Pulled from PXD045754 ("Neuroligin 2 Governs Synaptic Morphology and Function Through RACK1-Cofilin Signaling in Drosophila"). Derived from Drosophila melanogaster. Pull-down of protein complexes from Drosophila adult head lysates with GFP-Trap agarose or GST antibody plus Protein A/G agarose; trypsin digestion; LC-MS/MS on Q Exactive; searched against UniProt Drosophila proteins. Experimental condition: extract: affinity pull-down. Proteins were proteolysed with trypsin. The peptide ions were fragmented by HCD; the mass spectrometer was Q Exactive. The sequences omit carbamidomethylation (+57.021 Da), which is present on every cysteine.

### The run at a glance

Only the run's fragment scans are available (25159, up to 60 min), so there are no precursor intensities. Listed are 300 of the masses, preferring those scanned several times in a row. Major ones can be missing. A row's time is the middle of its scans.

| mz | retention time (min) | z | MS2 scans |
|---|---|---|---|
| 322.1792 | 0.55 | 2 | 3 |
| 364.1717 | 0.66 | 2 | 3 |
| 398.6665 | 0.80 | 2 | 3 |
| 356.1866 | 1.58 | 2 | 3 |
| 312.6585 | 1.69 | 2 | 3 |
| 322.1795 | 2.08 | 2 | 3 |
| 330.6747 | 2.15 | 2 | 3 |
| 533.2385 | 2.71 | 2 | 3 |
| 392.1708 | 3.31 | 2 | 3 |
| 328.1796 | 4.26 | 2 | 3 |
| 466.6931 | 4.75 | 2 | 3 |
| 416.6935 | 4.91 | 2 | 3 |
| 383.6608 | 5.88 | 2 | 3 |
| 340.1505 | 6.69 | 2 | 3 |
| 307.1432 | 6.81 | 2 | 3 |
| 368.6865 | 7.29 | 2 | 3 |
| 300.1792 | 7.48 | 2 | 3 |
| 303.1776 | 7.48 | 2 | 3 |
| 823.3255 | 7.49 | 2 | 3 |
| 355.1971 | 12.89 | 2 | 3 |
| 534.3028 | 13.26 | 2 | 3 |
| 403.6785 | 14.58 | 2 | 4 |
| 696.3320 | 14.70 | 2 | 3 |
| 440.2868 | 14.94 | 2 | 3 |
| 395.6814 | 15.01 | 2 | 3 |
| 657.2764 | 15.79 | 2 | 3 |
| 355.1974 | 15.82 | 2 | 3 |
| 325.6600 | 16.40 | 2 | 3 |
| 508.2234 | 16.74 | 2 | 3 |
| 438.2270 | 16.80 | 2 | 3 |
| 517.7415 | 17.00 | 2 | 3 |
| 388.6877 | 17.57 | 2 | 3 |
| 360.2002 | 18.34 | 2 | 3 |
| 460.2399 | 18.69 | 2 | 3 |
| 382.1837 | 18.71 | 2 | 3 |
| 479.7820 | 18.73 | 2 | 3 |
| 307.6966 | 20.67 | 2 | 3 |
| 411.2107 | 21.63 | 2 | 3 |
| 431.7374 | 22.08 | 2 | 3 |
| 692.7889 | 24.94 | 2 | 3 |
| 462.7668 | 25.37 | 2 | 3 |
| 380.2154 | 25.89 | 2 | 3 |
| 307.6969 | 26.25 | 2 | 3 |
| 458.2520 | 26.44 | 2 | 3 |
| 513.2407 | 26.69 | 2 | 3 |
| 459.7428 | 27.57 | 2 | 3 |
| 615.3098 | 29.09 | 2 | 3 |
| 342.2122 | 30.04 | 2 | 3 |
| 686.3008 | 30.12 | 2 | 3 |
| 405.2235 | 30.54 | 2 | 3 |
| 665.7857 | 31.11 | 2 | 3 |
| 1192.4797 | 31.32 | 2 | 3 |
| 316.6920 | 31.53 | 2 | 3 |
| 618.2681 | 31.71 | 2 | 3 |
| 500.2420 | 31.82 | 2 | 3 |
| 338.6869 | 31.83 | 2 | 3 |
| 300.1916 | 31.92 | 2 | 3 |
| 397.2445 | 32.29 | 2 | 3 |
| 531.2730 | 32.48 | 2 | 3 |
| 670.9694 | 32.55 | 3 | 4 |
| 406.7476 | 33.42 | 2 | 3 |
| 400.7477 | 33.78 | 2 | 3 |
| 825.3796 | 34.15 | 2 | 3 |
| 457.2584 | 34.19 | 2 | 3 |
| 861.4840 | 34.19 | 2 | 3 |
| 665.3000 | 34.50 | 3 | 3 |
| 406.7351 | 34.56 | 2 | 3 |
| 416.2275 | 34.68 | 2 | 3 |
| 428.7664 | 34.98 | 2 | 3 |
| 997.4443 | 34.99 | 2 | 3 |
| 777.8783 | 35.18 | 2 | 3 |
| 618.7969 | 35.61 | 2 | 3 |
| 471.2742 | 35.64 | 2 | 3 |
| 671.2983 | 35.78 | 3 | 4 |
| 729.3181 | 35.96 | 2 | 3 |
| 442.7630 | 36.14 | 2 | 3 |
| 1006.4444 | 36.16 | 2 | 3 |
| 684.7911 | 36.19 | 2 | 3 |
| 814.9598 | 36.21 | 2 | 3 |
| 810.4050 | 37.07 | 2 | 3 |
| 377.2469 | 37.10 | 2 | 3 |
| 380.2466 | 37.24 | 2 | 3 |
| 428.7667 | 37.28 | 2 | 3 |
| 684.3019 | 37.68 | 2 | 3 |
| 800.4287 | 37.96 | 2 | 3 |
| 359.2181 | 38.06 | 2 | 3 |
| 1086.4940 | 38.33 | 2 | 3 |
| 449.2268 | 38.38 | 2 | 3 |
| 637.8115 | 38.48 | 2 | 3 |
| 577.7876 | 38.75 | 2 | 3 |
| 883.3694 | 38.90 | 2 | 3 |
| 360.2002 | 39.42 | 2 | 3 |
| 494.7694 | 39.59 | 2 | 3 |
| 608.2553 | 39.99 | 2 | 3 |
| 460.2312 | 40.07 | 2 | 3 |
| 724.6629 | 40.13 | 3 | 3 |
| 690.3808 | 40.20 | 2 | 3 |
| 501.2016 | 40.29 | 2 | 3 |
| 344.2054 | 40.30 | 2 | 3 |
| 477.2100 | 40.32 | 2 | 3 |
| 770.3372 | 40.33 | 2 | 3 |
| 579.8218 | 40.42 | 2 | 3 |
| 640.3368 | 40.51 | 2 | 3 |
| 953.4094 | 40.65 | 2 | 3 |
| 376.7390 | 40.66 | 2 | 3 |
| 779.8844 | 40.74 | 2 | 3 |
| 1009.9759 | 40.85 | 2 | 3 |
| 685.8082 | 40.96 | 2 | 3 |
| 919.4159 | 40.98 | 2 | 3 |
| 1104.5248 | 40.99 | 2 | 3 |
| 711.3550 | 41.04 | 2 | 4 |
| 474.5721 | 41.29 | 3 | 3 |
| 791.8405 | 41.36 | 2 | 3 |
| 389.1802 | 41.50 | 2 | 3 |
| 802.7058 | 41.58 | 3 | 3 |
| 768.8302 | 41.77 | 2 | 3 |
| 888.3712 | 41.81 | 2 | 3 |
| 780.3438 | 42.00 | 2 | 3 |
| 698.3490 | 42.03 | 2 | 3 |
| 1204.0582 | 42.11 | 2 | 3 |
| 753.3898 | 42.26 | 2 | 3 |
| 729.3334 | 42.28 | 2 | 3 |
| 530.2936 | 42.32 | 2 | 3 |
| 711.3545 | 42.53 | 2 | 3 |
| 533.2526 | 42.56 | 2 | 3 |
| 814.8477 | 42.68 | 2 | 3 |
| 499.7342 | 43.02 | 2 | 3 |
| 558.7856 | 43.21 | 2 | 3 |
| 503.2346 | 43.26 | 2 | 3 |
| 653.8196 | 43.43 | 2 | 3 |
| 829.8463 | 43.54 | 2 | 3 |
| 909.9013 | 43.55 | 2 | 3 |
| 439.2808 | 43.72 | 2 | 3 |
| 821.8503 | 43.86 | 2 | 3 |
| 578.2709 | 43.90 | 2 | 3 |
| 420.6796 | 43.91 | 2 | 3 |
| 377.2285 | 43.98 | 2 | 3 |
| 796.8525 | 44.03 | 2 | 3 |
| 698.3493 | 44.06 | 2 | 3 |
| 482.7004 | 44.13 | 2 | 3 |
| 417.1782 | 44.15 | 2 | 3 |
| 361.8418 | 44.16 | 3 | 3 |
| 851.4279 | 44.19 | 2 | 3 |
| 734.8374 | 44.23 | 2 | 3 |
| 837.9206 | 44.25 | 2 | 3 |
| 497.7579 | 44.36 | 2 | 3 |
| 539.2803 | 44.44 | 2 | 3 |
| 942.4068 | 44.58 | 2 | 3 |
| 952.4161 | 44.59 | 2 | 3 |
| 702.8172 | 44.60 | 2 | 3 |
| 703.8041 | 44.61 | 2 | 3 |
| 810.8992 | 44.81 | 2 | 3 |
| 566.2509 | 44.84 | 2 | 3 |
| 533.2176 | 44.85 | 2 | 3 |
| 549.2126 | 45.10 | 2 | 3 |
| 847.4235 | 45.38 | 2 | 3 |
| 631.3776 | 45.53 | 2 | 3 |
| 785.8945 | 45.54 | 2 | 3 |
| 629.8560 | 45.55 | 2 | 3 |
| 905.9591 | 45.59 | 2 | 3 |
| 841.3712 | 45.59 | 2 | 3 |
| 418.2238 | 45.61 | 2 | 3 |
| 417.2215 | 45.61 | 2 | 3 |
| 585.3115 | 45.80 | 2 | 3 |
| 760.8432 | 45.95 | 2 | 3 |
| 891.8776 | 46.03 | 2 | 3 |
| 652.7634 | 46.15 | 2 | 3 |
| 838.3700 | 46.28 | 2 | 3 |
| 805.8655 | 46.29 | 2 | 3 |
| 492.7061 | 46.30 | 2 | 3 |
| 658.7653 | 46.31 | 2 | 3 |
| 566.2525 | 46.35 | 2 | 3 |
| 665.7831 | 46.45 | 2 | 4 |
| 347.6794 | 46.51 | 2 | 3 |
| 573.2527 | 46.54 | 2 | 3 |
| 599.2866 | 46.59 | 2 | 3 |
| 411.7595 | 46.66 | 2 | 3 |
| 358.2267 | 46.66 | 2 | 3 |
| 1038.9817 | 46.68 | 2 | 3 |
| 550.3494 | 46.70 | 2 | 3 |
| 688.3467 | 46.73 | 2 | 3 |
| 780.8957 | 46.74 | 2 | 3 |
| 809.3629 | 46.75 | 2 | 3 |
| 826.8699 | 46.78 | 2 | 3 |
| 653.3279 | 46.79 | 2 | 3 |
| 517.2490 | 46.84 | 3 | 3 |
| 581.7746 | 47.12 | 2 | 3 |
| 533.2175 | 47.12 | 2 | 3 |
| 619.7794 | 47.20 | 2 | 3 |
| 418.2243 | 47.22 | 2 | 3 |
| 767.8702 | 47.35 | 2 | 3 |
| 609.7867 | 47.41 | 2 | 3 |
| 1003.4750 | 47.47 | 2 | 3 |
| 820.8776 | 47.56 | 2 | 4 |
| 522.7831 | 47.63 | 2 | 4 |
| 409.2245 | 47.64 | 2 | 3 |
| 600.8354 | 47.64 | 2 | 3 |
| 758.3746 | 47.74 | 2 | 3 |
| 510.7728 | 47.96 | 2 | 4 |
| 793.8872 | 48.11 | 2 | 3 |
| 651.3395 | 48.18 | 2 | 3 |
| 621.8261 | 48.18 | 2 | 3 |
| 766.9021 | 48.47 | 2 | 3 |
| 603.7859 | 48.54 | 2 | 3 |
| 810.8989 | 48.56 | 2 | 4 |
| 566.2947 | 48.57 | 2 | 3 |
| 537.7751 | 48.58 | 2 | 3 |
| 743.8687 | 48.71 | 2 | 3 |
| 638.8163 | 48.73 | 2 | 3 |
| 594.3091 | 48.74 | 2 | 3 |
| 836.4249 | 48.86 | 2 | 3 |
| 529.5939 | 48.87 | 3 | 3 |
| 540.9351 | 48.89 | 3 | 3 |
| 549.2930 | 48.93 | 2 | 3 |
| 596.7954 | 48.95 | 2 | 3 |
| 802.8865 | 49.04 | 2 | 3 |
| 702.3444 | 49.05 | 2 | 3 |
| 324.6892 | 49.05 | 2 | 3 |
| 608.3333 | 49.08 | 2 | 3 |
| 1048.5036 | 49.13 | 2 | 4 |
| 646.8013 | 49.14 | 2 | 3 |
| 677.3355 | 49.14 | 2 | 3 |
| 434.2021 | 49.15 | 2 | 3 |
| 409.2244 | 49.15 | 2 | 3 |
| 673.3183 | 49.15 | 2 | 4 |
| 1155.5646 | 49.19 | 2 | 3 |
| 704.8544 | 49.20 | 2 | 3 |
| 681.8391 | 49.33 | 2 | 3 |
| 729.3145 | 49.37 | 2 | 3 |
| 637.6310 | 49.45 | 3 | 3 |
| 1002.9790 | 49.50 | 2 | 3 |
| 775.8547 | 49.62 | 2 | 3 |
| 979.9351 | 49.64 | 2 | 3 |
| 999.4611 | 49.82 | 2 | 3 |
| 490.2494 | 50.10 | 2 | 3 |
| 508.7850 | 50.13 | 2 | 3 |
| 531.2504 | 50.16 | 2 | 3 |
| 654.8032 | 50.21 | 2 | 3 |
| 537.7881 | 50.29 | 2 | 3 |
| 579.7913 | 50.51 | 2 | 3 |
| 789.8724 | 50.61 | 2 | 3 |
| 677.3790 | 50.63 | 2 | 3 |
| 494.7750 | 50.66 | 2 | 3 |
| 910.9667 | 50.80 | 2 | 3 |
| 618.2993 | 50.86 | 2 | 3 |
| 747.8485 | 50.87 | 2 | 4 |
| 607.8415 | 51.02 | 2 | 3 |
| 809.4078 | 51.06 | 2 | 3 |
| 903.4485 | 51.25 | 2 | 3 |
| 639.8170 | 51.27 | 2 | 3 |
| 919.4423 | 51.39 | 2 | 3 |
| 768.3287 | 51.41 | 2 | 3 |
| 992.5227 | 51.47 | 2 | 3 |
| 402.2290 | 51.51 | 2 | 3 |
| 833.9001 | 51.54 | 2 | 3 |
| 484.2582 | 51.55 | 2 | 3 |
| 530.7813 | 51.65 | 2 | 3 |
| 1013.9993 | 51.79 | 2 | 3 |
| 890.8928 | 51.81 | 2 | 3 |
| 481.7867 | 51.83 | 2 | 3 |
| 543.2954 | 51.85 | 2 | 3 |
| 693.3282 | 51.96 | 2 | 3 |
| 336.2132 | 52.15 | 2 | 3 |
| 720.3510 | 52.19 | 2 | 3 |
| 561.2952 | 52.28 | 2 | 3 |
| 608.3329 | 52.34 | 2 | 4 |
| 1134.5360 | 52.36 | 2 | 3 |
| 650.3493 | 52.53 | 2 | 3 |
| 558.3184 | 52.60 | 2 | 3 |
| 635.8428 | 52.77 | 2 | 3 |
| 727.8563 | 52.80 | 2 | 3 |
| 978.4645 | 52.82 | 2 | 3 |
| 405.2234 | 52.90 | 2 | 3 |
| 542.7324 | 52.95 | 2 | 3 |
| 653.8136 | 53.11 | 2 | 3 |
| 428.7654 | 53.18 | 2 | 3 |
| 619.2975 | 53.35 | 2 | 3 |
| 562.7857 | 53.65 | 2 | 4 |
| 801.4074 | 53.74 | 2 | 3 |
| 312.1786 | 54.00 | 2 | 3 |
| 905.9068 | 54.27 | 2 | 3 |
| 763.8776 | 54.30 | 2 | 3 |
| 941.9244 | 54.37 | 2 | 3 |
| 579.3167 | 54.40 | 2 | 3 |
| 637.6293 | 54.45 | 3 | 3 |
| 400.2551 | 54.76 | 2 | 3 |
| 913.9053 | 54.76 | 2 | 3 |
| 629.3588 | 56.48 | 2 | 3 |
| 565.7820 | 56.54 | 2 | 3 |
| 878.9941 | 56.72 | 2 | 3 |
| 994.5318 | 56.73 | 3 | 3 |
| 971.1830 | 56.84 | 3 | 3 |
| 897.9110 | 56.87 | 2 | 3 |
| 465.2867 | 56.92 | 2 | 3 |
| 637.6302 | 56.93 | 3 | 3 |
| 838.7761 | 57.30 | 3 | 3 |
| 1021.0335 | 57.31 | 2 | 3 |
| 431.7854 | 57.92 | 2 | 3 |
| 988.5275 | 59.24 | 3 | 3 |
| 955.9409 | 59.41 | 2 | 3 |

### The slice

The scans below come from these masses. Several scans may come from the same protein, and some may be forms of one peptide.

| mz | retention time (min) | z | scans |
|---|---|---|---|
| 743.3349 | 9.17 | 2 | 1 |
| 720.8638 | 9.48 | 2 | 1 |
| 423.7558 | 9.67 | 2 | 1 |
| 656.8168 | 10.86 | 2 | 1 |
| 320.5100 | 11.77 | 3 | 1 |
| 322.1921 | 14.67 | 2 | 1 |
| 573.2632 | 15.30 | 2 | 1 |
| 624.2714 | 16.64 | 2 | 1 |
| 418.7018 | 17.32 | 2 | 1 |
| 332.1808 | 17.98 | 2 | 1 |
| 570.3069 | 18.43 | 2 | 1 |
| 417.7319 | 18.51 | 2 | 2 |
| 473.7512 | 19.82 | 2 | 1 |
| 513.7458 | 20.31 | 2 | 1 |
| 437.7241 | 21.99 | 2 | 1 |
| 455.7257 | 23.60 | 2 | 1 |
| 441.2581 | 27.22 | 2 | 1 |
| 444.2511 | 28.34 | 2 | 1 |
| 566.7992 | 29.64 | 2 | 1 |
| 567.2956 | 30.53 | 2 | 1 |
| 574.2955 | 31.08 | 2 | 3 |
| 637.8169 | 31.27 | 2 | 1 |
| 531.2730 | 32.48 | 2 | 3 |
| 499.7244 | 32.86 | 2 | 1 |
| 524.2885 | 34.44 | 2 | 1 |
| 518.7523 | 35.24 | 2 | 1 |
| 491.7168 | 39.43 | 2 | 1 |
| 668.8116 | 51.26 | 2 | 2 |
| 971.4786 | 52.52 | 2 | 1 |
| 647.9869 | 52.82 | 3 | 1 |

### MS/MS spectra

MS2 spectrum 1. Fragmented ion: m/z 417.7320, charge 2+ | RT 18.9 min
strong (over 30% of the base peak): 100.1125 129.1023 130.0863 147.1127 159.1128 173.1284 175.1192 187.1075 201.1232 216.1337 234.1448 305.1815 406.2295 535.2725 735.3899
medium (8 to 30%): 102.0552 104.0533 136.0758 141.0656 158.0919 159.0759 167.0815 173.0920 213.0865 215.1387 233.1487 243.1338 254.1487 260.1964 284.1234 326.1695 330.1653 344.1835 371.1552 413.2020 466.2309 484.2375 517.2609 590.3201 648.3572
Interpreted peaks: 234.1448 (y2+) | 129.1023 (y1-H2O+) | 173.1284 (int. SI-CO) | 159.1128 (a2+) | 147.1127 (y1+) | 406.2295 (y4+) | 535.2725 (y5+) | 305.1815 (y3+) | 201.1232 (int. SI) | 735.3899 (y7+) | 130.0863 (y1-NH3+) | 187.1075 (b2+) | 216.1337 (y2-H2O+) | 517.2609 (y5-H2O+) | 243.1338 (int. IE) | 648.3572 (y6+) | 330.1653 (int. SIE) | 215.1387 (int. IE-CO) | 173.0920 (int. TA) | 326.1695 (int. IET-H2O) | 102.0552 (imm. E) | 344.1835 (int. IET) | 159.0759 (int. AS) | 141.0656 (int. AS-H2O)
Interpretation: VSIETASK
Reliability: secure

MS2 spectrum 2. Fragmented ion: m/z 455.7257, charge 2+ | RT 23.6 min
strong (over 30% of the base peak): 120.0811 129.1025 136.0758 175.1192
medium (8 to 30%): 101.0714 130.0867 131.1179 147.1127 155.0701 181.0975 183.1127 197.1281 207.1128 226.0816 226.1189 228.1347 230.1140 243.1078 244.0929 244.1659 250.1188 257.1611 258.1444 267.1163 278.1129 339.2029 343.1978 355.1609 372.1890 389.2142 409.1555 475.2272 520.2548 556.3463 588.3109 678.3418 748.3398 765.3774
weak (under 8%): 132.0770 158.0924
Interpreted peaks: 136.0758 (imm. Y) | 129.1025 (y1-H2O+) | 147.1127 (y1+) | 258.1444 (y2-NH3+) | 389.2142 (y3+) | 130.0867 (y1-NH3+) | 101.0714 (imm. Q) | 520.2548 (y4+) | 228.1347 (b2+) | 372.1890 (y3-NH3+) | 409.1555 (int. NYM) | 257.1611 (y2-H2O+)
Interpretation: INYMNQK
Reliability: secure

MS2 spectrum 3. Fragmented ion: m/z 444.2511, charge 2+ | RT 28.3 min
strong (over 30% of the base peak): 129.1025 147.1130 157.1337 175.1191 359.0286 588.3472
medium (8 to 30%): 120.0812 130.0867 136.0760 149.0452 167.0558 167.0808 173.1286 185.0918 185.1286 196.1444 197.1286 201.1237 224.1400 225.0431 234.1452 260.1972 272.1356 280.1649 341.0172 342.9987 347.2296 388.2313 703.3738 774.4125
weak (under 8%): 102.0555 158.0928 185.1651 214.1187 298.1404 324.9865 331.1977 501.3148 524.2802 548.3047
Interpreted peaks: 157.1337 (a2+) | 588.3472 (y5+) | 175.1191 (y1+) | 703.3738 (y6+) | 185.1286 (b2+) | 774.4125 (y7+) | 388.2313 (y3+) | 272.1356 (y2-NH3+) | 158.0928 (y1-NH3+) | 501.3148 (y4+)
Interpretation: LADSIVNR
Reliability: secure

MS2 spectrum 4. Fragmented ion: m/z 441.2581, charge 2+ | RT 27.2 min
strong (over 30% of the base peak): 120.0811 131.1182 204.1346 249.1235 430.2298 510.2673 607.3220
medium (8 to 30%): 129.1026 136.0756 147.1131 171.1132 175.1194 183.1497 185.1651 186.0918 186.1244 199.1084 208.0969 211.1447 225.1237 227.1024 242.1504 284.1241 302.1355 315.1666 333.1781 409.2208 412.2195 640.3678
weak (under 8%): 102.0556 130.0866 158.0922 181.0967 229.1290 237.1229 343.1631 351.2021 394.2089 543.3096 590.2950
Interpreted peaks: 430.2298 (y4+) | 204.1346 (y2+) | 129.1026 (y1-H2O+) | 284.1241 (int. PEG) | 242.1504 (b2+) | 225.1237 (b2-NH3+) | 412.2195 (y4-H2O+) | 315.1666 (y3-H2O+) | 147.1131 (y1+) | 640.3678 (y6+) | 333.1781 (y3+) | 186.1244 (y2-H2O+) | 130.0866 (y1-NH3+) | 543.3096 (y5+) | 102.0556 (imm. E)
Interpretation: LQPLPEGK
Reliability: secure

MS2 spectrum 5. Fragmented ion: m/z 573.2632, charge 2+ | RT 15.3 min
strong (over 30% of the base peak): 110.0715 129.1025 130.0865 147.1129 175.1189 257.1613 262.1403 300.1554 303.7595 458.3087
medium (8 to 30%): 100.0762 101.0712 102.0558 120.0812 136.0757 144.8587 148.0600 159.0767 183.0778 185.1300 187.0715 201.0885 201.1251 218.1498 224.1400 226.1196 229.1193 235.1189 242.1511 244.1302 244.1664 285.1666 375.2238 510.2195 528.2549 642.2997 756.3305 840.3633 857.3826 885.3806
Interpreted peaks: 756.3305 (b6+) | 857.3826 (a7+) | 885.3806 (b7+) | 102.0558 (imm. E) | 101.0712 (imm. Q) | 148.0600 (y1+) | 528.2549 (b4+) | 642.2997 (b5+) | 285.1666 (b2+)
Interpretation: RQNENNELE
Reliability: probable

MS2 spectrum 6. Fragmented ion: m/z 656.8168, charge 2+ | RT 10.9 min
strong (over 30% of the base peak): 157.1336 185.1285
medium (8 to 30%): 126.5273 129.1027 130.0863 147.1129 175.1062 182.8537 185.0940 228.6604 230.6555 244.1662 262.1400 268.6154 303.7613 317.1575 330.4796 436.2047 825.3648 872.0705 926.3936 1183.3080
Interpreted peaks: 157.1336 (a2+) | 185.1285 (b2+) | 129.1027 (y1-H2O+) | 147.1129 (y1+) | 130.0863 (y1-NH3+) | 262.1400 (y2+) | 436.2047 (y4+) | 825.3648 (y8+)
Interpretation: AITTTSNTSSSDK
Reliability: secure

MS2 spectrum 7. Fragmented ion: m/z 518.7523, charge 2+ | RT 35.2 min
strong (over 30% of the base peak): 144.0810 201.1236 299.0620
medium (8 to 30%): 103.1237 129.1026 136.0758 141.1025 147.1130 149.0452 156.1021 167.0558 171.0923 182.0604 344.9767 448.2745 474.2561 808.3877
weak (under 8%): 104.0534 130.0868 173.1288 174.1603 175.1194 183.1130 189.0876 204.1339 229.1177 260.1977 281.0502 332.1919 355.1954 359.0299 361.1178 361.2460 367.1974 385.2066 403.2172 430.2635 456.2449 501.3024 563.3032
Interpreted peaks: 201.1236 (a2+) | 129.1026 (y1-H2O+) | 448.2745 (y4+) | 147.1130 (y1+) | 808.3877 (y8+) | 430.2635 (y4-H2O+) | 130.0868 (y1-NH3+) | 104.0534 (imm. M) | 260.1977 (y2+) | 361.1178 (int. GGMD) | 361.2460 (y3+) | 229.1177 (b2+) | 563.3032 (y5+)
Interpretation: DIGGMDSTLK
Reliability: secure

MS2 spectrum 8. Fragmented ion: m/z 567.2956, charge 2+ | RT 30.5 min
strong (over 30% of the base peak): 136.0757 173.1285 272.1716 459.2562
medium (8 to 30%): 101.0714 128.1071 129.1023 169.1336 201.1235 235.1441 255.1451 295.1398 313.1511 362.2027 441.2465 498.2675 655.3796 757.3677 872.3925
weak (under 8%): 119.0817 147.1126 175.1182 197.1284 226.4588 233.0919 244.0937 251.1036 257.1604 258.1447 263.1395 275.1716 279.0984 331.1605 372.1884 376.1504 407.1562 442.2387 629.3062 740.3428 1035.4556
Interpreted peaks: 173.1285 (a2+) | 459.2562 (y4+) | 136.0757 (imm. Y) | 235.1441 (int. VY-CO) | 101.0714 (imm. Q) | 201.1235 (b2+) | 655.3796 (y6+) | 169.1336 (int. PV-CO) | 129.1023 (y1-H2O+) | 295.1398 (int. PSQ-H2O) | 362.2027 (y3+) | 441.2465 (y4-H2O+) | 313.1511 (int. PSQ) | 258.1447 (y2-NH3+) | 275.1716 (y2+) | 279.0984 (int. YD) | 263.1395 (int. VY) | 147.1126 (y1+) | 251.1036 (int. YD-CO) | 376.1504 (int. YDP) | 197.1284 (int. PV) | 257.1604 (y2-H2O+)
Interpretation: TVYDPVPSQK
Reliability: secure

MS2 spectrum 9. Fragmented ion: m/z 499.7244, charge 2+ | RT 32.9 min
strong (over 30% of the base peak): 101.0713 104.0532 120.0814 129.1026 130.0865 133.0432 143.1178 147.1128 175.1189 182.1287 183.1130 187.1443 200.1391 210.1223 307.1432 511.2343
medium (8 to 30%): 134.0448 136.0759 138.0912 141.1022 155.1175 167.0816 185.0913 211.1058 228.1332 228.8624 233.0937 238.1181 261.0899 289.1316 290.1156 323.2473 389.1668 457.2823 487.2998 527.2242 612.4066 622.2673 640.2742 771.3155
Interpreted peaks: 307.1432 (y2+) | 129.1026 (y1-H2O+) | 104.0532 (imm. M) | 120.0814 (imm. F) | 200.1391 (a2+) | 133.0432 (imm. C(cam)) | 210.1223 (b2-H2O+) | 147.1128 (y1+) | 101.0713 (a1+) | 511.2343 (y4+) | 130.0865 (y1-NH3+) | 289.1316 (y2-H2O+) | 527.2242 (b5-H2O+) | 261.0899 (int. ME) | 771.3155 (y6+) | 622.2673 (y5-H2O+) | 640.2742 (y5+) | 228.1332 (b2+) | 233.0937 (int. ME-CO) | 211.1058 (b2-NH3+) | 290.1156 (y2-NH3+)
Interpretation: QVMEGFCK
Reliability: secure

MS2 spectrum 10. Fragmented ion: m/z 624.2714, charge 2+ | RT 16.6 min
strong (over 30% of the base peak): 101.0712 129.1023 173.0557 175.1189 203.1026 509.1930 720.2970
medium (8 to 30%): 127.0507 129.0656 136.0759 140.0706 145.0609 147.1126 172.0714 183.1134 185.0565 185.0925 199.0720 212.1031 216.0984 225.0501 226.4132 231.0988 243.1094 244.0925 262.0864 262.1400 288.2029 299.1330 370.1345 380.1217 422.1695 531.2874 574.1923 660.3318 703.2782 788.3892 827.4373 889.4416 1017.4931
Interpreted peaks: 720.2970 (y6+) | 173.0557 (b2+) | 129.1023 (y1-H2O+) | 422.1695 (y3+) | 244.0925 (b3+) | 574.1923 (int. PNSCD) | 145.0609 (a2+) | 299.1330 (int. PNS) | 262.1400 (y2+) | 147.1126 (y1+) | 216.0984 (a3+) | 243.1094 (int. AGN)
Interpretation: DGAGNLPNSCDK
Reliability: secure

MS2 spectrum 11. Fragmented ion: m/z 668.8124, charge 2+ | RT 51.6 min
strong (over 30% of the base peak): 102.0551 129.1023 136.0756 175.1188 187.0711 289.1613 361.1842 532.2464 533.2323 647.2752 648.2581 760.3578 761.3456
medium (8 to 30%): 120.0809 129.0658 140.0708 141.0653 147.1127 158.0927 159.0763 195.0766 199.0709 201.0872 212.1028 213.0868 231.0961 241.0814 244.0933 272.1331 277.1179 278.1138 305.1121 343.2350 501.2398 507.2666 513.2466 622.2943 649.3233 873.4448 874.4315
Interpreted peaks: 175.1188 (y1+) | 289.1613 (y2+) | 102.0551 (imm. E) | 507.2666 (y4+) | 241.0814 (b2-NH3+) | 120.0809 (imm. F) | 158.0927 (y1-NH3+) | 622.2943 (y5+) | 272.1331 (y2-NH3+)
Interpretation: QEGESAIDFANR
Reliability: probable

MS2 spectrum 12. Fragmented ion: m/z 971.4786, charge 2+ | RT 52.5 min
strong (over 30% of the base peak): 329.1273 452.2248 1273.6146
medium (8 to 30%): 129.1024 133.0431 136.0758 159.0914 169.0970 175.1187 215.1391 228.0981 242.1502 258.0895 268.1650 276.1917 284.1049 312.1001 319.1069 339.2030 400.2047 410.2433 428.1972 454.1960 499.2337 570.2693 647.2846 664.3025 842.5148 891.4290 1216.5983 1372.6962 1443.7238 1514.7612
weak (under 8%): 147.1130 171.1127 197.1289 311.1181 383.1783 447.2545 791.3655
Interpreted peaks: 329.1273 (b3+) | 452.2248 (y3+) | 1273.6146 (y11+) | 175.1187 (y1+) | 169.0970 (int. PA) | 428.1972 (b4+) | 1514.7612 (y14+) | 664.3025 (y5+) | 268.1650 (int. PAV) | 1216.5983 (y10+) | 1372.6962 (y12+) | 258.0895 (b2+) | 1443.7238 (y13+) | 570.2693 (b6+) | 339.2030 (int. PAVA) | 499.2337 (b5+) | 133.0431 (a1+) | 647.2846 (y5-NH3+) | 136.0758 (imm. Y) | 891.4290 (y7+) | 242.1502 (int. AVA) | 311.1181 (b3-H2O+) | 171.1127 (int. AV) | 197.1289 (int. PV)
Interpretation: CPAVAAVGPVENLPDYNR
Reliability: secure

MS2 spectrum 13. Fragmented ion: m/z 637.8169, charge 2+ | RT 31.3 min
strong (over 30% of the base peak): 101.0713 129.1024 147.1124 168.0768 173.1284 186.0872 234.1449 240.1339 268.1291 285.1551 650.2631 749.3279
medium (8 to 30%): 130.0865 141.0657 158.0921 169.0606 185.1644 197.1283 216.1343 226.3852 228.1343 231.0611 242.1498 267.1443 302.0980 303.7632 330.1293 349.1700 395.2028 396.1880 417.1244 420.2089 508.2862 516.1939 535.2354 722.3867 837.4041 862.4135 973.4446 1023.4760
Interpreted peaks: 234.1449 (y2+) | 129.1024 (y1-H2O+) | 285.1551 (b3+) | 268.1291 (b3-NH3+) | 101.0713 (a1+) | 186.0872 (b2+) | 168.0768 (b2-H2O+) | 650.2631 (y6+) | 147.1124 (y1+) | 749.3279 (y7+) | 420.2089 (y4+) | 396.1880 (b4-NH3+) | 349.1700 (y3+) | 535.2354 (y5+) | 216.1343 (y2-H2O+) | 395.2028 (b4-H2O+) | 130.0865 (y1-NH3+) | 417.1244 (int. DDAD) | 169.0606 (b2-NH3+) | 228.1343 (int. VQ) | 862.4135 (y8+) | 973.4446 (y9-NH3+) | 267.1443 (b3-H2O+) | 302.0980 (int. DDA) | 330.1293 (int. VDD) | 508.2862 (b5-H2O+) | 837.4041 (b8-H2O+) | 158.0921 (a2+) | 1023.4760 (b10-H2O+) | 242.1498 (int. QL) | 722.3867 (b7-H2O+) | 231.0611 (int. DD)
Interpretation: QGVQLVDDADSK
Reliability: secure

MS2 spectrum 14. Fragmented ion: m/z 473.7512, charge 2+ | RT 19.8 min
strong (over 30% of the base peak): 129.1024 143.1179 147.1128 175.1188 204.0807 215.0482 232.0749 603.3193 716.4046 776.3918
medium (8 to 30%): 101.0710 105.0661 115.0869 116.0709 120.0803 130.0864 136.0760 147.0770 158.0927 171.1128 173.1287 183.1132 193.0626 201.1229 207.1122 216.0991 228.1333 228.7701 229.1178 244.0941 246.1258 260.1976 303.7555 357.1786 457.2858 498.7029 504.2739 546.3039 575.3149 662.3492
Interpreted peaks: 143.1179 (a2+) | 175.1188 (y1+) | 776.3918 (y7+) | 504.2739 (y4+) | 171.1128 (b2+) | 662.3492 (y6+) | 158.0927 (y1-NH3+) | 575.3149 (y5+)
Interpretation: GLNSATVER
Reliability: secure

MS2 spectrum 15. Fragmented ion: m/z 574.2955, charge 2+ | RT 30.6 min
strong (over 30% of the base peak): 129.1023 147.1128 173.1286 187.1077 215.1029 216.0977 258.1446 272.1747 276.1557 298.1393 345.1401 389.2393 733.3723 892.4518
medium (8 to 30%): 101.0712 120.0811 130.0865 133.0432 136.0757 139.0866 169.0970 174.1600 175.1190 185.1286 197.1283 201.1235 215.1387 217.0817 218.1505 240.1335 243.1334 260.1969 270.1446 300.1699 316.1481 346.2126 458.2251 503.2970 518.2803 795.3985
Interpreted peaks: 129.1023 (y1-H2O+) | 258.1446 (y2-H2O+) | 147.1128 (y1+) | 733.3723 (y6+) | 215.1029 (b2+) | 345.1401 (int. SQE) | 276.1557 (y2+) | 187.1077 (a2+) | 298.1393 (b3-H2O+) | 389.2393 (y3+) | 130.0865 (y1-NH3+) | 518.2803 (y4+) | 101.0712 (imm. Q) | 316.1481 (b3+) | 458.2251 (int. SQEL)
Interpretation: VDTVSQELEK
Reliability: secure

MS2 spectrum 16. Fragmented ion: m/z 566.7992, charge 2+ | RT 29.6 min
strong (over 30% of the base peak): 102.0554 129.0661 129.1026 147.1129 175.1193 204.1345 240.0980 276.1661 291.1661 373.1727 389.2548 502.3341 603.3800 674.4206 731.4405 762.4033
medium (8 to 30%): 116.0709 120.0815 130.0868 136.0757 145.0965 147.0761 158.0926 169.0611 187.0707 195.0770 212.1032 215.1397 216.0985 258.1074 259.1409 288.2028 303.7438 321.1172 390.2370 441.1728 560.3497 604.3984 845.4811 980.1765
Interpreted peaks: 603.3800 (y5+) | 731.4405 (y7+) | 175.1193 (y1+) | 102.0554 (a1+) | 674.4206 (y6+) | 276.1661 (y2+) | 389.2548 (y3+) | 502.3341 (y4+) | 441.1728 (b5-H2O+) | 259.1409 (y2-NH3+) | 845.4811 (y8+) | 169.0611 (b2-H2O+) | 158.0926 (y1-NH3+) | 187.0707 (b2+)
Interpretation: EGTNGATLITR
Reliability: secure

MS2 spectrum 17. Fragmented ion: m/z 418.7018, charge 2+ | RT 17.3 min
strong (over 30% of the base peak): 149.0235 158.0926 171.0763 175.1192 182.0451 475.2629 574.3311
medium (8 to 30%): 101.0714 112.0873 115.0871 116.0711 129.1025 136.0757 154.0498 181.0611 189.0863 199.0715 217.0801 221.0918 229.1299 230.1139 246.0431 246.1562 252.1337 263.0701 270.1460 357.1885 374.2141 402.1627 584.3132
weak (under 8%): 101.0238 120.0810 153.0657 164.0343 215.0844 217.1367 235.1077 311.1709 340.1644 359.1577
Interpreted peaks: 175.1192 (y1+) | 158.0926 (y1-NH3+) | 475.2629 (y4+) | 574.3311 (y5+) | 263.0701 (b2+) | 199.0715 (b2-CH4SO+) | 374.2141 (y3+) | 112.0873 (imm. R-NH3) | 246.1562 (y2+) | 229.1299 (y2-NH3+) | 230.1139 (int. TQ) | 101.0714 (imm. Q) | 357.1885 (y3-NH3+)
Interpretation: DM[Oxidation]VTQAR
Reliability: secure

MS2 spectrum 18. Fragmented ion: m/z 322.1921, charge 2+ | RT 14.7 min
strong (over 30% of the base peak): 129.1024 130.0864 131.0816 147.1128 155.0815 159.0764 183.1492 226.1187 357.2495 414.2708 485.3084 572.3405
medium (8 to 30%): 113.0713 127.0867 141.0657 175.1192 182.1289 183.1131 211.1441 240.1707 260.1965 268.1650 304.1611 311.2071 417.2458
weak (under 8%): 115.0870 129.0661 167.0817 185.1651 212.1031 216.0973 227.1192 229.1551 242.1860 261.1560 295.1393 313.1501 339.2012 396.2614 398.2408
Interpreted peaks: 131.0816 (a2+) | 414.2708 (y4+) | 147.1128 (y1+) | 155.0815 (int. GP) | 226.1187 (int. AGP) | 357.2495 (y3+) | 485.3084 (y5+) | 159.0764 (b2+) | 129.1024 (y1-H2O+) | 183.1492 (int. PL-CO) | 572.3405 (y6+) | 130.0864 (y1-NH3+) | 127.0867 (int. GP-CO) | 141.0657 (b2-H2O+) | 260.1965 (y2+) | 211.1441 (int. PL) | 268.1650 (int. GPL) | 313.1501 (int. SAGP) | 216.0973 (int. SAG) | 227.1192 (int. AGP iso1) | 212.1031 (b3-H2O+) | 129.0661 (int. AG) | 396.2614 (y4-H2O+) | 339.2012 (int. AGPL) | 242.1860 (y2-H2O+)
Interpretation: ASAGPLK
Reliability: secure

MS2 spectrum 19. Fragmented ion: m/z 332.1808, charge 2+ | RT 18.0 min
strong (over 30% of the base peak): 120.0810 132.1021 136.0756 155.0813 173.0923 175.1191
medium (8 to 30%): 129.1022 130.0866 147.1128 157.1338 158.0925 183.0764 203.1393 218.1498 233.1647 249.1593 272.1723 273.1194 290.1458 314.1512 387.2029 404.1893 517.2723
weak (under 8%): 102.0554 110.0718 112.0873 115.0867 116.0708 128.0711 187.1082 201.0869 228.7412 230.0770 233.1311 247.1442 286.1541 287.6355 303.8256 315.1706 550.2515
Interpreted peaks: none made
Interpretation: not identified

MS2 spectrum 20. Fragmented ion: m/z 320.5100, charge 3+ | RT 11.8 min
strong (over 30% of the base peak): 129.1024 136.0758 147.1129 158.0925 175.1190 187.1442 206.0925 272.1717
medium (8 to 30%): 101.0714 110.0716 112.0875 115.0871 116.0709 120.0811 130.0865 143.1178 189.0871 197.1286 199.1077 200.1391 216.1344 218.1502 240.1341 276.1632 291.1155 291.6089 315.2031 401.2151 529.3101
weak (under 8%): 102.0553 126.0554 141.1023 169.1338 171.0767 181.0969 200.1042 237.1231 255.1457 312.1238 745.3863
Interpreted peaks: 272.1717 (y2+) | 187.1442 (a2+) | 175.1190 (y1+) | 158.0925 (y1-NH3+) | 529.3101 (y4+) | 197.1286 (b2-H2O+) | 401.2151 (y3+) | 112.0875 (imm. R-NH3) | 255.1457 (y2-NH3+) | 102.0553 (imm. E) | 745.3863 (y6+)
Interpretation: TISEKEPR
Reliability: secure

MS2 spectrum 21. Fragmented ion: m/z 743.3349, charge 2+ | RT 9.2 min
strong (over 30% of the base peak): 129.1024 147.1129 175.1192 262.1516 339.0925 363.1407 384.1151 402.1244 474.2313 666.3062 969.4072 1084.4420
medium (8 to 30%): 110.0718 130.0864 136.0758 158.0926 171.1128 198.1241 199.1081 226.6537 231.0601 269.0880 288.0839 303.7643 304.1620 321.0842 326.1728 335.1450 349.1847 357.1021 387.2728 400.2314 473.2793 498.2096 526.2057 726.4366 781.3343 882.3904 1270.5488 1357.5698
Interpreted peaks: 666.3062 (y6+) | 175.1192 (y1+) | 262.1516 (y2+) | 969.4072 (y9+) | 1084.4420 (y10+) | 1357.5698 (y13+) | 349.1847 (y3+) | 1270.5488 (y12+) | 781.3343 (y7+) | 158.0926 (y1-NH3+) | 882.3904 (y8+) | 198.1241 (b2-H2O+) | 199.1081 (b2-NH3+)
Interpretation: KSSVDSTDSTESSR
Reliability: secure

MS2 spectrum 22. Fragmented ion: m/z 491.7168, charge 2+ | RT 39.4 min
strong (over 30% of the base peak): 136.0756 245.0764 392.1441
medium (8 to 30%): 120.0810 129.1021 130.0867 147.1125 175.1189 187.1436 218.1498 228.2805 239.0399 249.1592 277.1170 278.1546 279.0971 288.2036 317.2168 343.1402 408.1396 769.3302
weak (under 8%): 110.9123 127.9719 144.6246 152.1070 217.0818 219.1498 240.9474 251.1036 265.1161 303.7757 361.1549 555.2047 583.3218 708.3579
Interpreted peaks: none made
Interpretation: none found

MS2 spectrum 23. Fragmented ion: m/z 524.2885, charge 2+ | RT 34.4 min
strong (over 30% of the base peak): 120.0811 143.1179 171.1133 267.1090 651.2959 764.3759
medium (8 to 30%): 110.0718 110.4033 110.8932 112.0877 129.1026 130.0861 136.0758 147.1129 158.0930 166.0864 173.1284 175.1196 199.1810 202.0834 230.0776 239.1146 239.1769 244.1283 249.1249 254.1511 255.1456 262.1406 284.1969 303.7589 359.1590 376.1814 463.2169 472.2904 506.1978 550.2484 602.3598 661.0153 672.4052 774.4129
Interpreted peaks: 143.1179 (a2+) | 651.2959 (y6+) | 171.1133 (b2+) | 764.3759 (y7+) | 129.1026 (y1-H2O+) | 550.2484 (y5+) | 147.1129 (y1+) | 262.1406 (y2+) | 376.1814 (y3+) | 284.1969 (b3+) | 463.2169 (y4+) | 359.1590 (y3-NH3+) | 230.0776 (int. ND) | 130.0861 (y1-NH3+) | 244.1283 (y2-H2O+) | 202.0834 (int. SN)
Interpretation: GLILTSSNDK
Reliability: secure

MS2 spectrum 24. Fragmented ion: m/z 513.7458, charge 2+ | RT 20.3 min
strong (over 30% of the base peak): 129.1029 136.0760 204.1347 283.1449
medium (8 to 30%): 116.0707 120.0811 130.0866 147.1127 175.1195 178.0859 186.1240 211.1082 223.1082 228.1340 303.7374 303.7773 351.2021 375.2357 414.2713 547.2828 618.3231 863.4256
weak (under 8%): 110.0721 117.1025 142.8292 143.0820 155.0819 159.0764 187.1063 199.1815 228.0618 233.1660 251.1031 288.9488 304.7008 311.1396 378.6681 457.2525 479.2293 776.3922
Interpreted peaks: 136.0760 (imm. Y) | 175.1195 (y1+) | 375.2357 (y3+) | 223.1082 (a2+) | 863.4256 (y9+) | 618.3231 (y6+) | 547.2828 (y5+) | 776.3922 (y8+) | 251.1031 (b2+)
Interpretation: YSGTAGDSLR
Reliability: secure

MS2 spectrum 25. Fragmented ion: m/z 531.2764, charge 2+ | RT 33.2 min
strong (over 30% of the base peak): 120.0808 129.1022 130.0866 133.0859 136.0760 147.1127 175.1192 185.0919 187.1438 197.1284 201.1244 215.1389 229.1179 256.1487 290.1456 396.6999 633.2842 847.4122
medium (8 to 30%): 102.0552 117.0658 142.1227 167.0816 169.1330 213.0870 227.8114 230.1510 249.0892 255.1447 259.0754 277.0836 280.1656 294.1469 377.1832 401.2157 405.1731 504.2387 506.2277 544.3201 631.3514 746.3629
Interpreted peaks: 175.1192 (y1+) | 290.1456 (y2+) | 187.1438 (a2+) | 633.2842 (y5+) | 197.1284 (b2-H2O+) | 847.4122 (y7+) | 215.1389 (b2+) | 504.2387 (y4+) | 746.3629 (y6+) | 405.1731 (y3+) | 102.0552 (imm. E)
Interpretation: LTTIEVDDR
Reliability: secure

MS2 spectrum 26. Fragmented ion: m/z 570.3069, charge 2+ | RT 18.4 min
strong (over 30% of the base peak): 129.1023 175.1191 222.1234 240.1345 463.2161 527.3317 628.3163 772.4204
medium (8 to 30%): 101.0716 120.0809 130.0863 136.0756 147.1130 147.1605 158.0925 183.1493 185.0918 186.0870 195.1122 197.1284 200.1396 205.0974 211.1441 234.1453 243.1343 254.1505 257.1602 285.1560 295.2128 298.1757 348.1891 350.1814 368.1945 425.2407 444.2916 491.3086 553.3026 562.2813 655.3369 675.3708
Interpreted peaks: 129.1023 (y1-H2O+) | 222.1234 (b2-H2O+) | 240.1345 (b2+) | 463.2161 (y4+) | 772.4204 (y7+) | 147.1130 (y1+) | 348.1891 (y3+) | 101.0716 (imm. Q) | 368.1945 (b3+) | 130.0863 (y1-NH3+) | 562.2813 (y5+) | 350.1814 (b3-H2O+) | 234.1453 (y2+) | 675.3708 (y6+) | 425.2407 (int. PLVD)
Interpretation: [Gln->pyro-Glu]-QKQPLVDNSK
Reliability: secure

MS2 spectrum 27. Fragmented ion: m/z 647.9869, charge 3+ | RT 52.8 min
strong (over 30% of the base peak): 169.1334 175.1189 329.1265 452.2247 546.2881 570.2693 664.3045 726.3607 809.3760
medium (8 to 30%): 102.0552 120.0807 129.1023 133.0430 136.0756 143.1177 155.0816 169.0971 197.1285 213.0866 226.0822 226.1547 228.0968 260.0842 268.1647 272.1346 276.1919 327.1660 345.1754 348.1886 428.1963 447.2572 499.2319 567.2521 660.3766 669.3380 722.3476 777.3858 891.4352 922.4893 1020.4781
The same neutral mass as scan 12, at another charge and at about the same time. The peaks in common include scan 12's b3+, b4+, b5+, b6+, y1+, y3+, y5+ and y7+.
Interpreted peaks: 664.3045 (y5+) | 452.2247 (y3+) | 726.3607 (b8+) | 570.2693 (b6+) | 329.1265 (b3+) | 175.1189 (y1+) | 169.1334 (int. PV-CO) | 136.0756 (imm. Y) | 155.0816 (int. GP) | 428.1963 (b4+) | 499.2319 (b5+) | 213.0866 (int. PD) | 133.0430 (a1+) | 567.2521 (y4+) | 922.4893 (b10+) | 891.4352 (y7+) | 268.1647 (int. PAV) | 1020.4781 (y8+) | 102.0552 (imm. E) | 272.1346 (y2-NH3+) | 169.0971 (int. PA) | 197.1285 (int. PV) | 669.3380 (b7+) | 777.3858 (y6+)
Interpretation: CPAVAAVGPVENLPDYNR
Reliability: secure

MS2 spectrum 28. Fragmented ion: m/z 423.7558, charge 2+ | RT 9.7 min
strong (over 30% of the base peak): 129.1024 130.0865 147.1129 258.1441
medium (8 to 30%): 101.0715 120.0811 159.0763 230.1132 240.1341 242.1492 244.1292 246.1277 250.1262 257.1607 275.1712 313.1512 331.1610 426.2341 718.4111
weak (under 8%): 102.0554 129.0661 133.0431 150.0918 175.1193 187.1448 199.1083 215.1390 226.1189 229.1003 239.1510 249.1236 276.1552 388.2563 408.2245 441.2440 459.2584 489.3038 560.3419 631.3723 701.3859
Interpreted peaks: 129.1024 (y1-H2O+) | 258.1441 (y2-NH3+) | 147.1129 (y1+) | 130.0865 (y1-NH3+) | 257.1607 (y2-H2O+) | 101.0715 (imm. Q) | 718.4111 (y7+) | 275.1712 (y2+) | 331.1610 (int. SAAT) | 230.1132 (int. SAA) | 244.1292 (int. AAT) | 489.3038 (y4+) | 441.2440 (b5-H2O+) | 631.3723 (y6+) | 388.2563 (y3+) | 226.1189 (int. AAT-H2O) | 560.3419 (y5+) | 459.2584 (b5+) | 199.1083 (b2-NH3+) | 701.3859 (y7-NH3+)
Interpretation: KSAATLQK
Reliability: secure

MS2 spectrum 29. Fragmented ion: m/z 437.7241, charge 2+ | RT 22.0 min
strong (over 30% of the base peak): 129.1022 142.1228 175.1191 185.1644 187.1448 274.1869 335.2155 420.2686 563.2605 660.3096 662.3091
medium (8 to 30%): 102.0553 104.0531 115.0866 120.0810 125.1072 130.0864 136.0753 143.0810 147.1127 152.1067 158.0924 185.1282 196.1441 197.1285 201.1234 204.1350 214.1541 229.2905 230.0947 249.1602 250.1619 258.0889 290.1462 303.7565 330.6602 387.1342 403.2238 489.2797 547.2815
Interpreted peaks: 175.1191 (y1+) | 563.2605 (y4+) | 660.3096 (y5+) | 187.1448 (a2+) | 274.1869 (y2+) | 102.0553 (imm. E) | 387.1342 (int. PCE) | 158.0924 (y1-NH3+) | 330.6602 (y5++) | 197.1285 (b2-H2O+)
Interpretation: LTPCEVR
Reliability: secure

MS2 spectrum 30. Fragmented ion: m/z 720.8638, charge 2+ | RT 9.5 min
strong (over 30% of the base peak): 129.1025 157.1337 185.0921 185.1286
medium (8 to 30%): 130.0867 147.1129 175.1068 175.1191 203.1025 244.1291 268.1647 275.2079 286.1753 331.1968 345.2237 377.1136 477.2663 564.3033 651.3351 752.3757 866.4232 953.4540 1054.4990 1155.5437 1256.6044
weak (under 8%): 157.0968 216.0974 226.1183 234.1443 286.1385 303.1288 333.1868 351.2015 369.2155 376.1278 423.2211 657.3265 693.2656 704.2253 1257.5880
Relative to scan 6, the neutral mass is about 128.09 Da heavier. Recurring here: that scan's b2+ and y1+. Shifted by that mass: that scan's y4+ to 564.3033 (y5+ here), y8+ to 953.4540 (y9+ here).
Interpreted peaks: 157.1337 (a2+) | 185.1286 (b2+) | 129.1025 (y1-H2O+) | 185.0921 (int. TT-H2O) | 953.4540 (y9+) | 275.2079 (y2+) | 1054.4990 (y10+) | 130.0867 (y1-NH3+) | 147.1129 (y1+) | 752.3757 (y7+) | 651.3351 (y6+) | 203.1025 (int. TT) | 1256.6044 (y12+) | 1155.5437 (y11+) | 866.4232 (y8+) | 268.1647 (b3-H2O+) | 175.1068 (int. TT-CO) | 564.3033 (y5+) | 286.1753 (b3+) | 477.2663 (y4+) | 244.1291 (int. DK) | 216.0974 (int. NT) | 369.2155 (b4-H2O+) | 303.1288 (int. TSN)
Interpretation: AITTTSNTSSSDKK
Reliability: secure

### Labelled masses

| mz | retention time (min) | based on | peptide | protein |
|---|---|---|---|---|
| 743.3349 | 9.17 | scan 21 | KSSVDSTDSTESSR | Uncharacterized protein, isoform B (A0A0B4LH29) |
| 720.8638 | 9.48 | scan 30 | AITTTSNTSSSDKK | Uncharacterized protein, isoform B (A0A0B4LH29) |
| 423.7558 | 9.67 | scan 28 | KSAATLQK | UQCR-C1 |
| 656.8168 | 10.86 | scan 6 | AITTTSNTSSSDK | Uncharacterized protein, isoform B (A0A0B4LH29) |
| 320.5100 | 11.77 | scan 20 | TISEKEPR | AQP |
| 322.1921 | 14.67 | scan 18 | ASAGPLK | RpL14 |
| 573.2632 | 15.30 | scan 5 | RQNENNELE | CG9853 |
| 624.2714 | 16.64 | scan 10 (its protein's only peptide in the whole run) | DGAGNLPNSCDK | DNaseII (rests on one peptide) |
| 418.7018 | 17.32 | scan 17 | DM[Oxidation]VTQAR | Sap-r |
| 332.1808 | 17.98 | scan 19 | unknown | - |
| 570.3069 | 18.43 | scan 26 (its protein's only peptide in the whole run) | [Gln->pyro-Glu]-QKQPLVDNSK | zda (rests on one peptide) |
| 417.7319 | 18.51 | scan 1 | VSIETASK | Gpat4 |
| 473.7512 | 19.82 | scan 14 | GLNSATVER | CG9853 |
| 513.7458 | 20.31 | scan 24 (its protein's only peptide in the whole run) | YSGTAGDSLR | IP08170p (Q4V4U2) (rests on one peptide) |
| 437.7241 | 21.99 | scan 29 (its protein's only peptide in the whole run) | LTPCEVR | SmydA-1 (rests on one peptide) |
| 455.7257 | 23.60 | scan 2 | INYMNQK | Spn55B |
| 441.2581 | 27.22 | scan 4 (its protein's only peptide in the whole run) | LQPLPEGK | mmy (rests on one peptide) |
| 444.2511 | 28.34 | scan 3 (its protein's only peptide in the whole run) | LADSIVNR | RE23139p1 (Q9VEC8) (rests on one peptide) |
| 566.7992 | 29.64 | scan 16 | EGTNGATLITR | Gpat4 |
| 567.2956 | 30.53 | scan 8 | TVYDPVPSQK | Uncharacterized protein, isoform B (A0A0B4LH29) |
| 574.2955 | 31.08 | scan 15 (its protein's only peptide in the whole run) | VDTVSQELEK | Sec6 (rests on one peptide) |
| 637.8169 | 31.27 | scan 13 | QGVQLVDDADSK | Gpat4 |
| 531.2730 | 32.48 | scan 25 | LTTIEVDDR | Enoyl-CoA delta isomerase 1, mitochondrial (Q6NN20) |
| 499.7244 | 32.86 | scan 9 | QVMEGFCK | Sap-r |
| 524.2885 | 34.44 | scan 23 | GLILTSSNDK | Enoyl-CoA delta isomerase 1, mitochondrial (Q6NN20) |
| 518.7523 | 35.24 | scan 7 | DIGGMDSTLK | smid |
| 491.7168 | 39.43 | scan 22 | unknown | - |
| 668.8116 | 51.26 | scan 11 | QEGESAIDFANR | Gpat4 |
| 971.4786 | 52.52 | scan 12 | CPAVAAVGPVENLPDYNR | UQCR-C1 |
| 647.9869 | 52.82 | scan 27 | CPAVAAVGPVENLPDYNR | UQCR-C1 |

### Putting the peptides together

- Scans 1, 11, 13 and 16: 4 peptides of Glycerol-3-phosphate acyltransferase 4, isoform D (Gpat4, A0A0B4LGJ9). These scans cover residues 49-56, 70-92 and 480-491 of its 537 residues.
- Scans 5 and 14: 2 peptides of Golgi to ER traffic protein 4 homolog (CG9853, Q9VN19). These scans cover residues 117-125 and 331-339 of its 339 residues.
- Scans 6, 8, 21 and 30: 4 peptides of Uncharacterized protein, isoform B (CG9480, A0A0B4LH29). These scans cover residues 150-163, 218-231 and 368-377 of its 440 residues.
- Scans 9 and 17: 2 peptides of BcDNA.GH08312 (Sap-r, Q9Y125). These scans cover residues 77-83 and 312-319 of its 953 residues.
- Scans 12, 27 and 28: 2 peptides of Mitochondrial-processing peptidase subunit beta (UQCR-C1, Q9VFF0). These scans cover residues 26-33 and 443-460 of its 470 residues.
- Scans 23 and 25: 2 peptides of Enoyl-CoA delta isomerase 1, mitochondrial (CG4592, Q6NN20). These scans cover residues 34-42 and 80-89 of its 287 residues.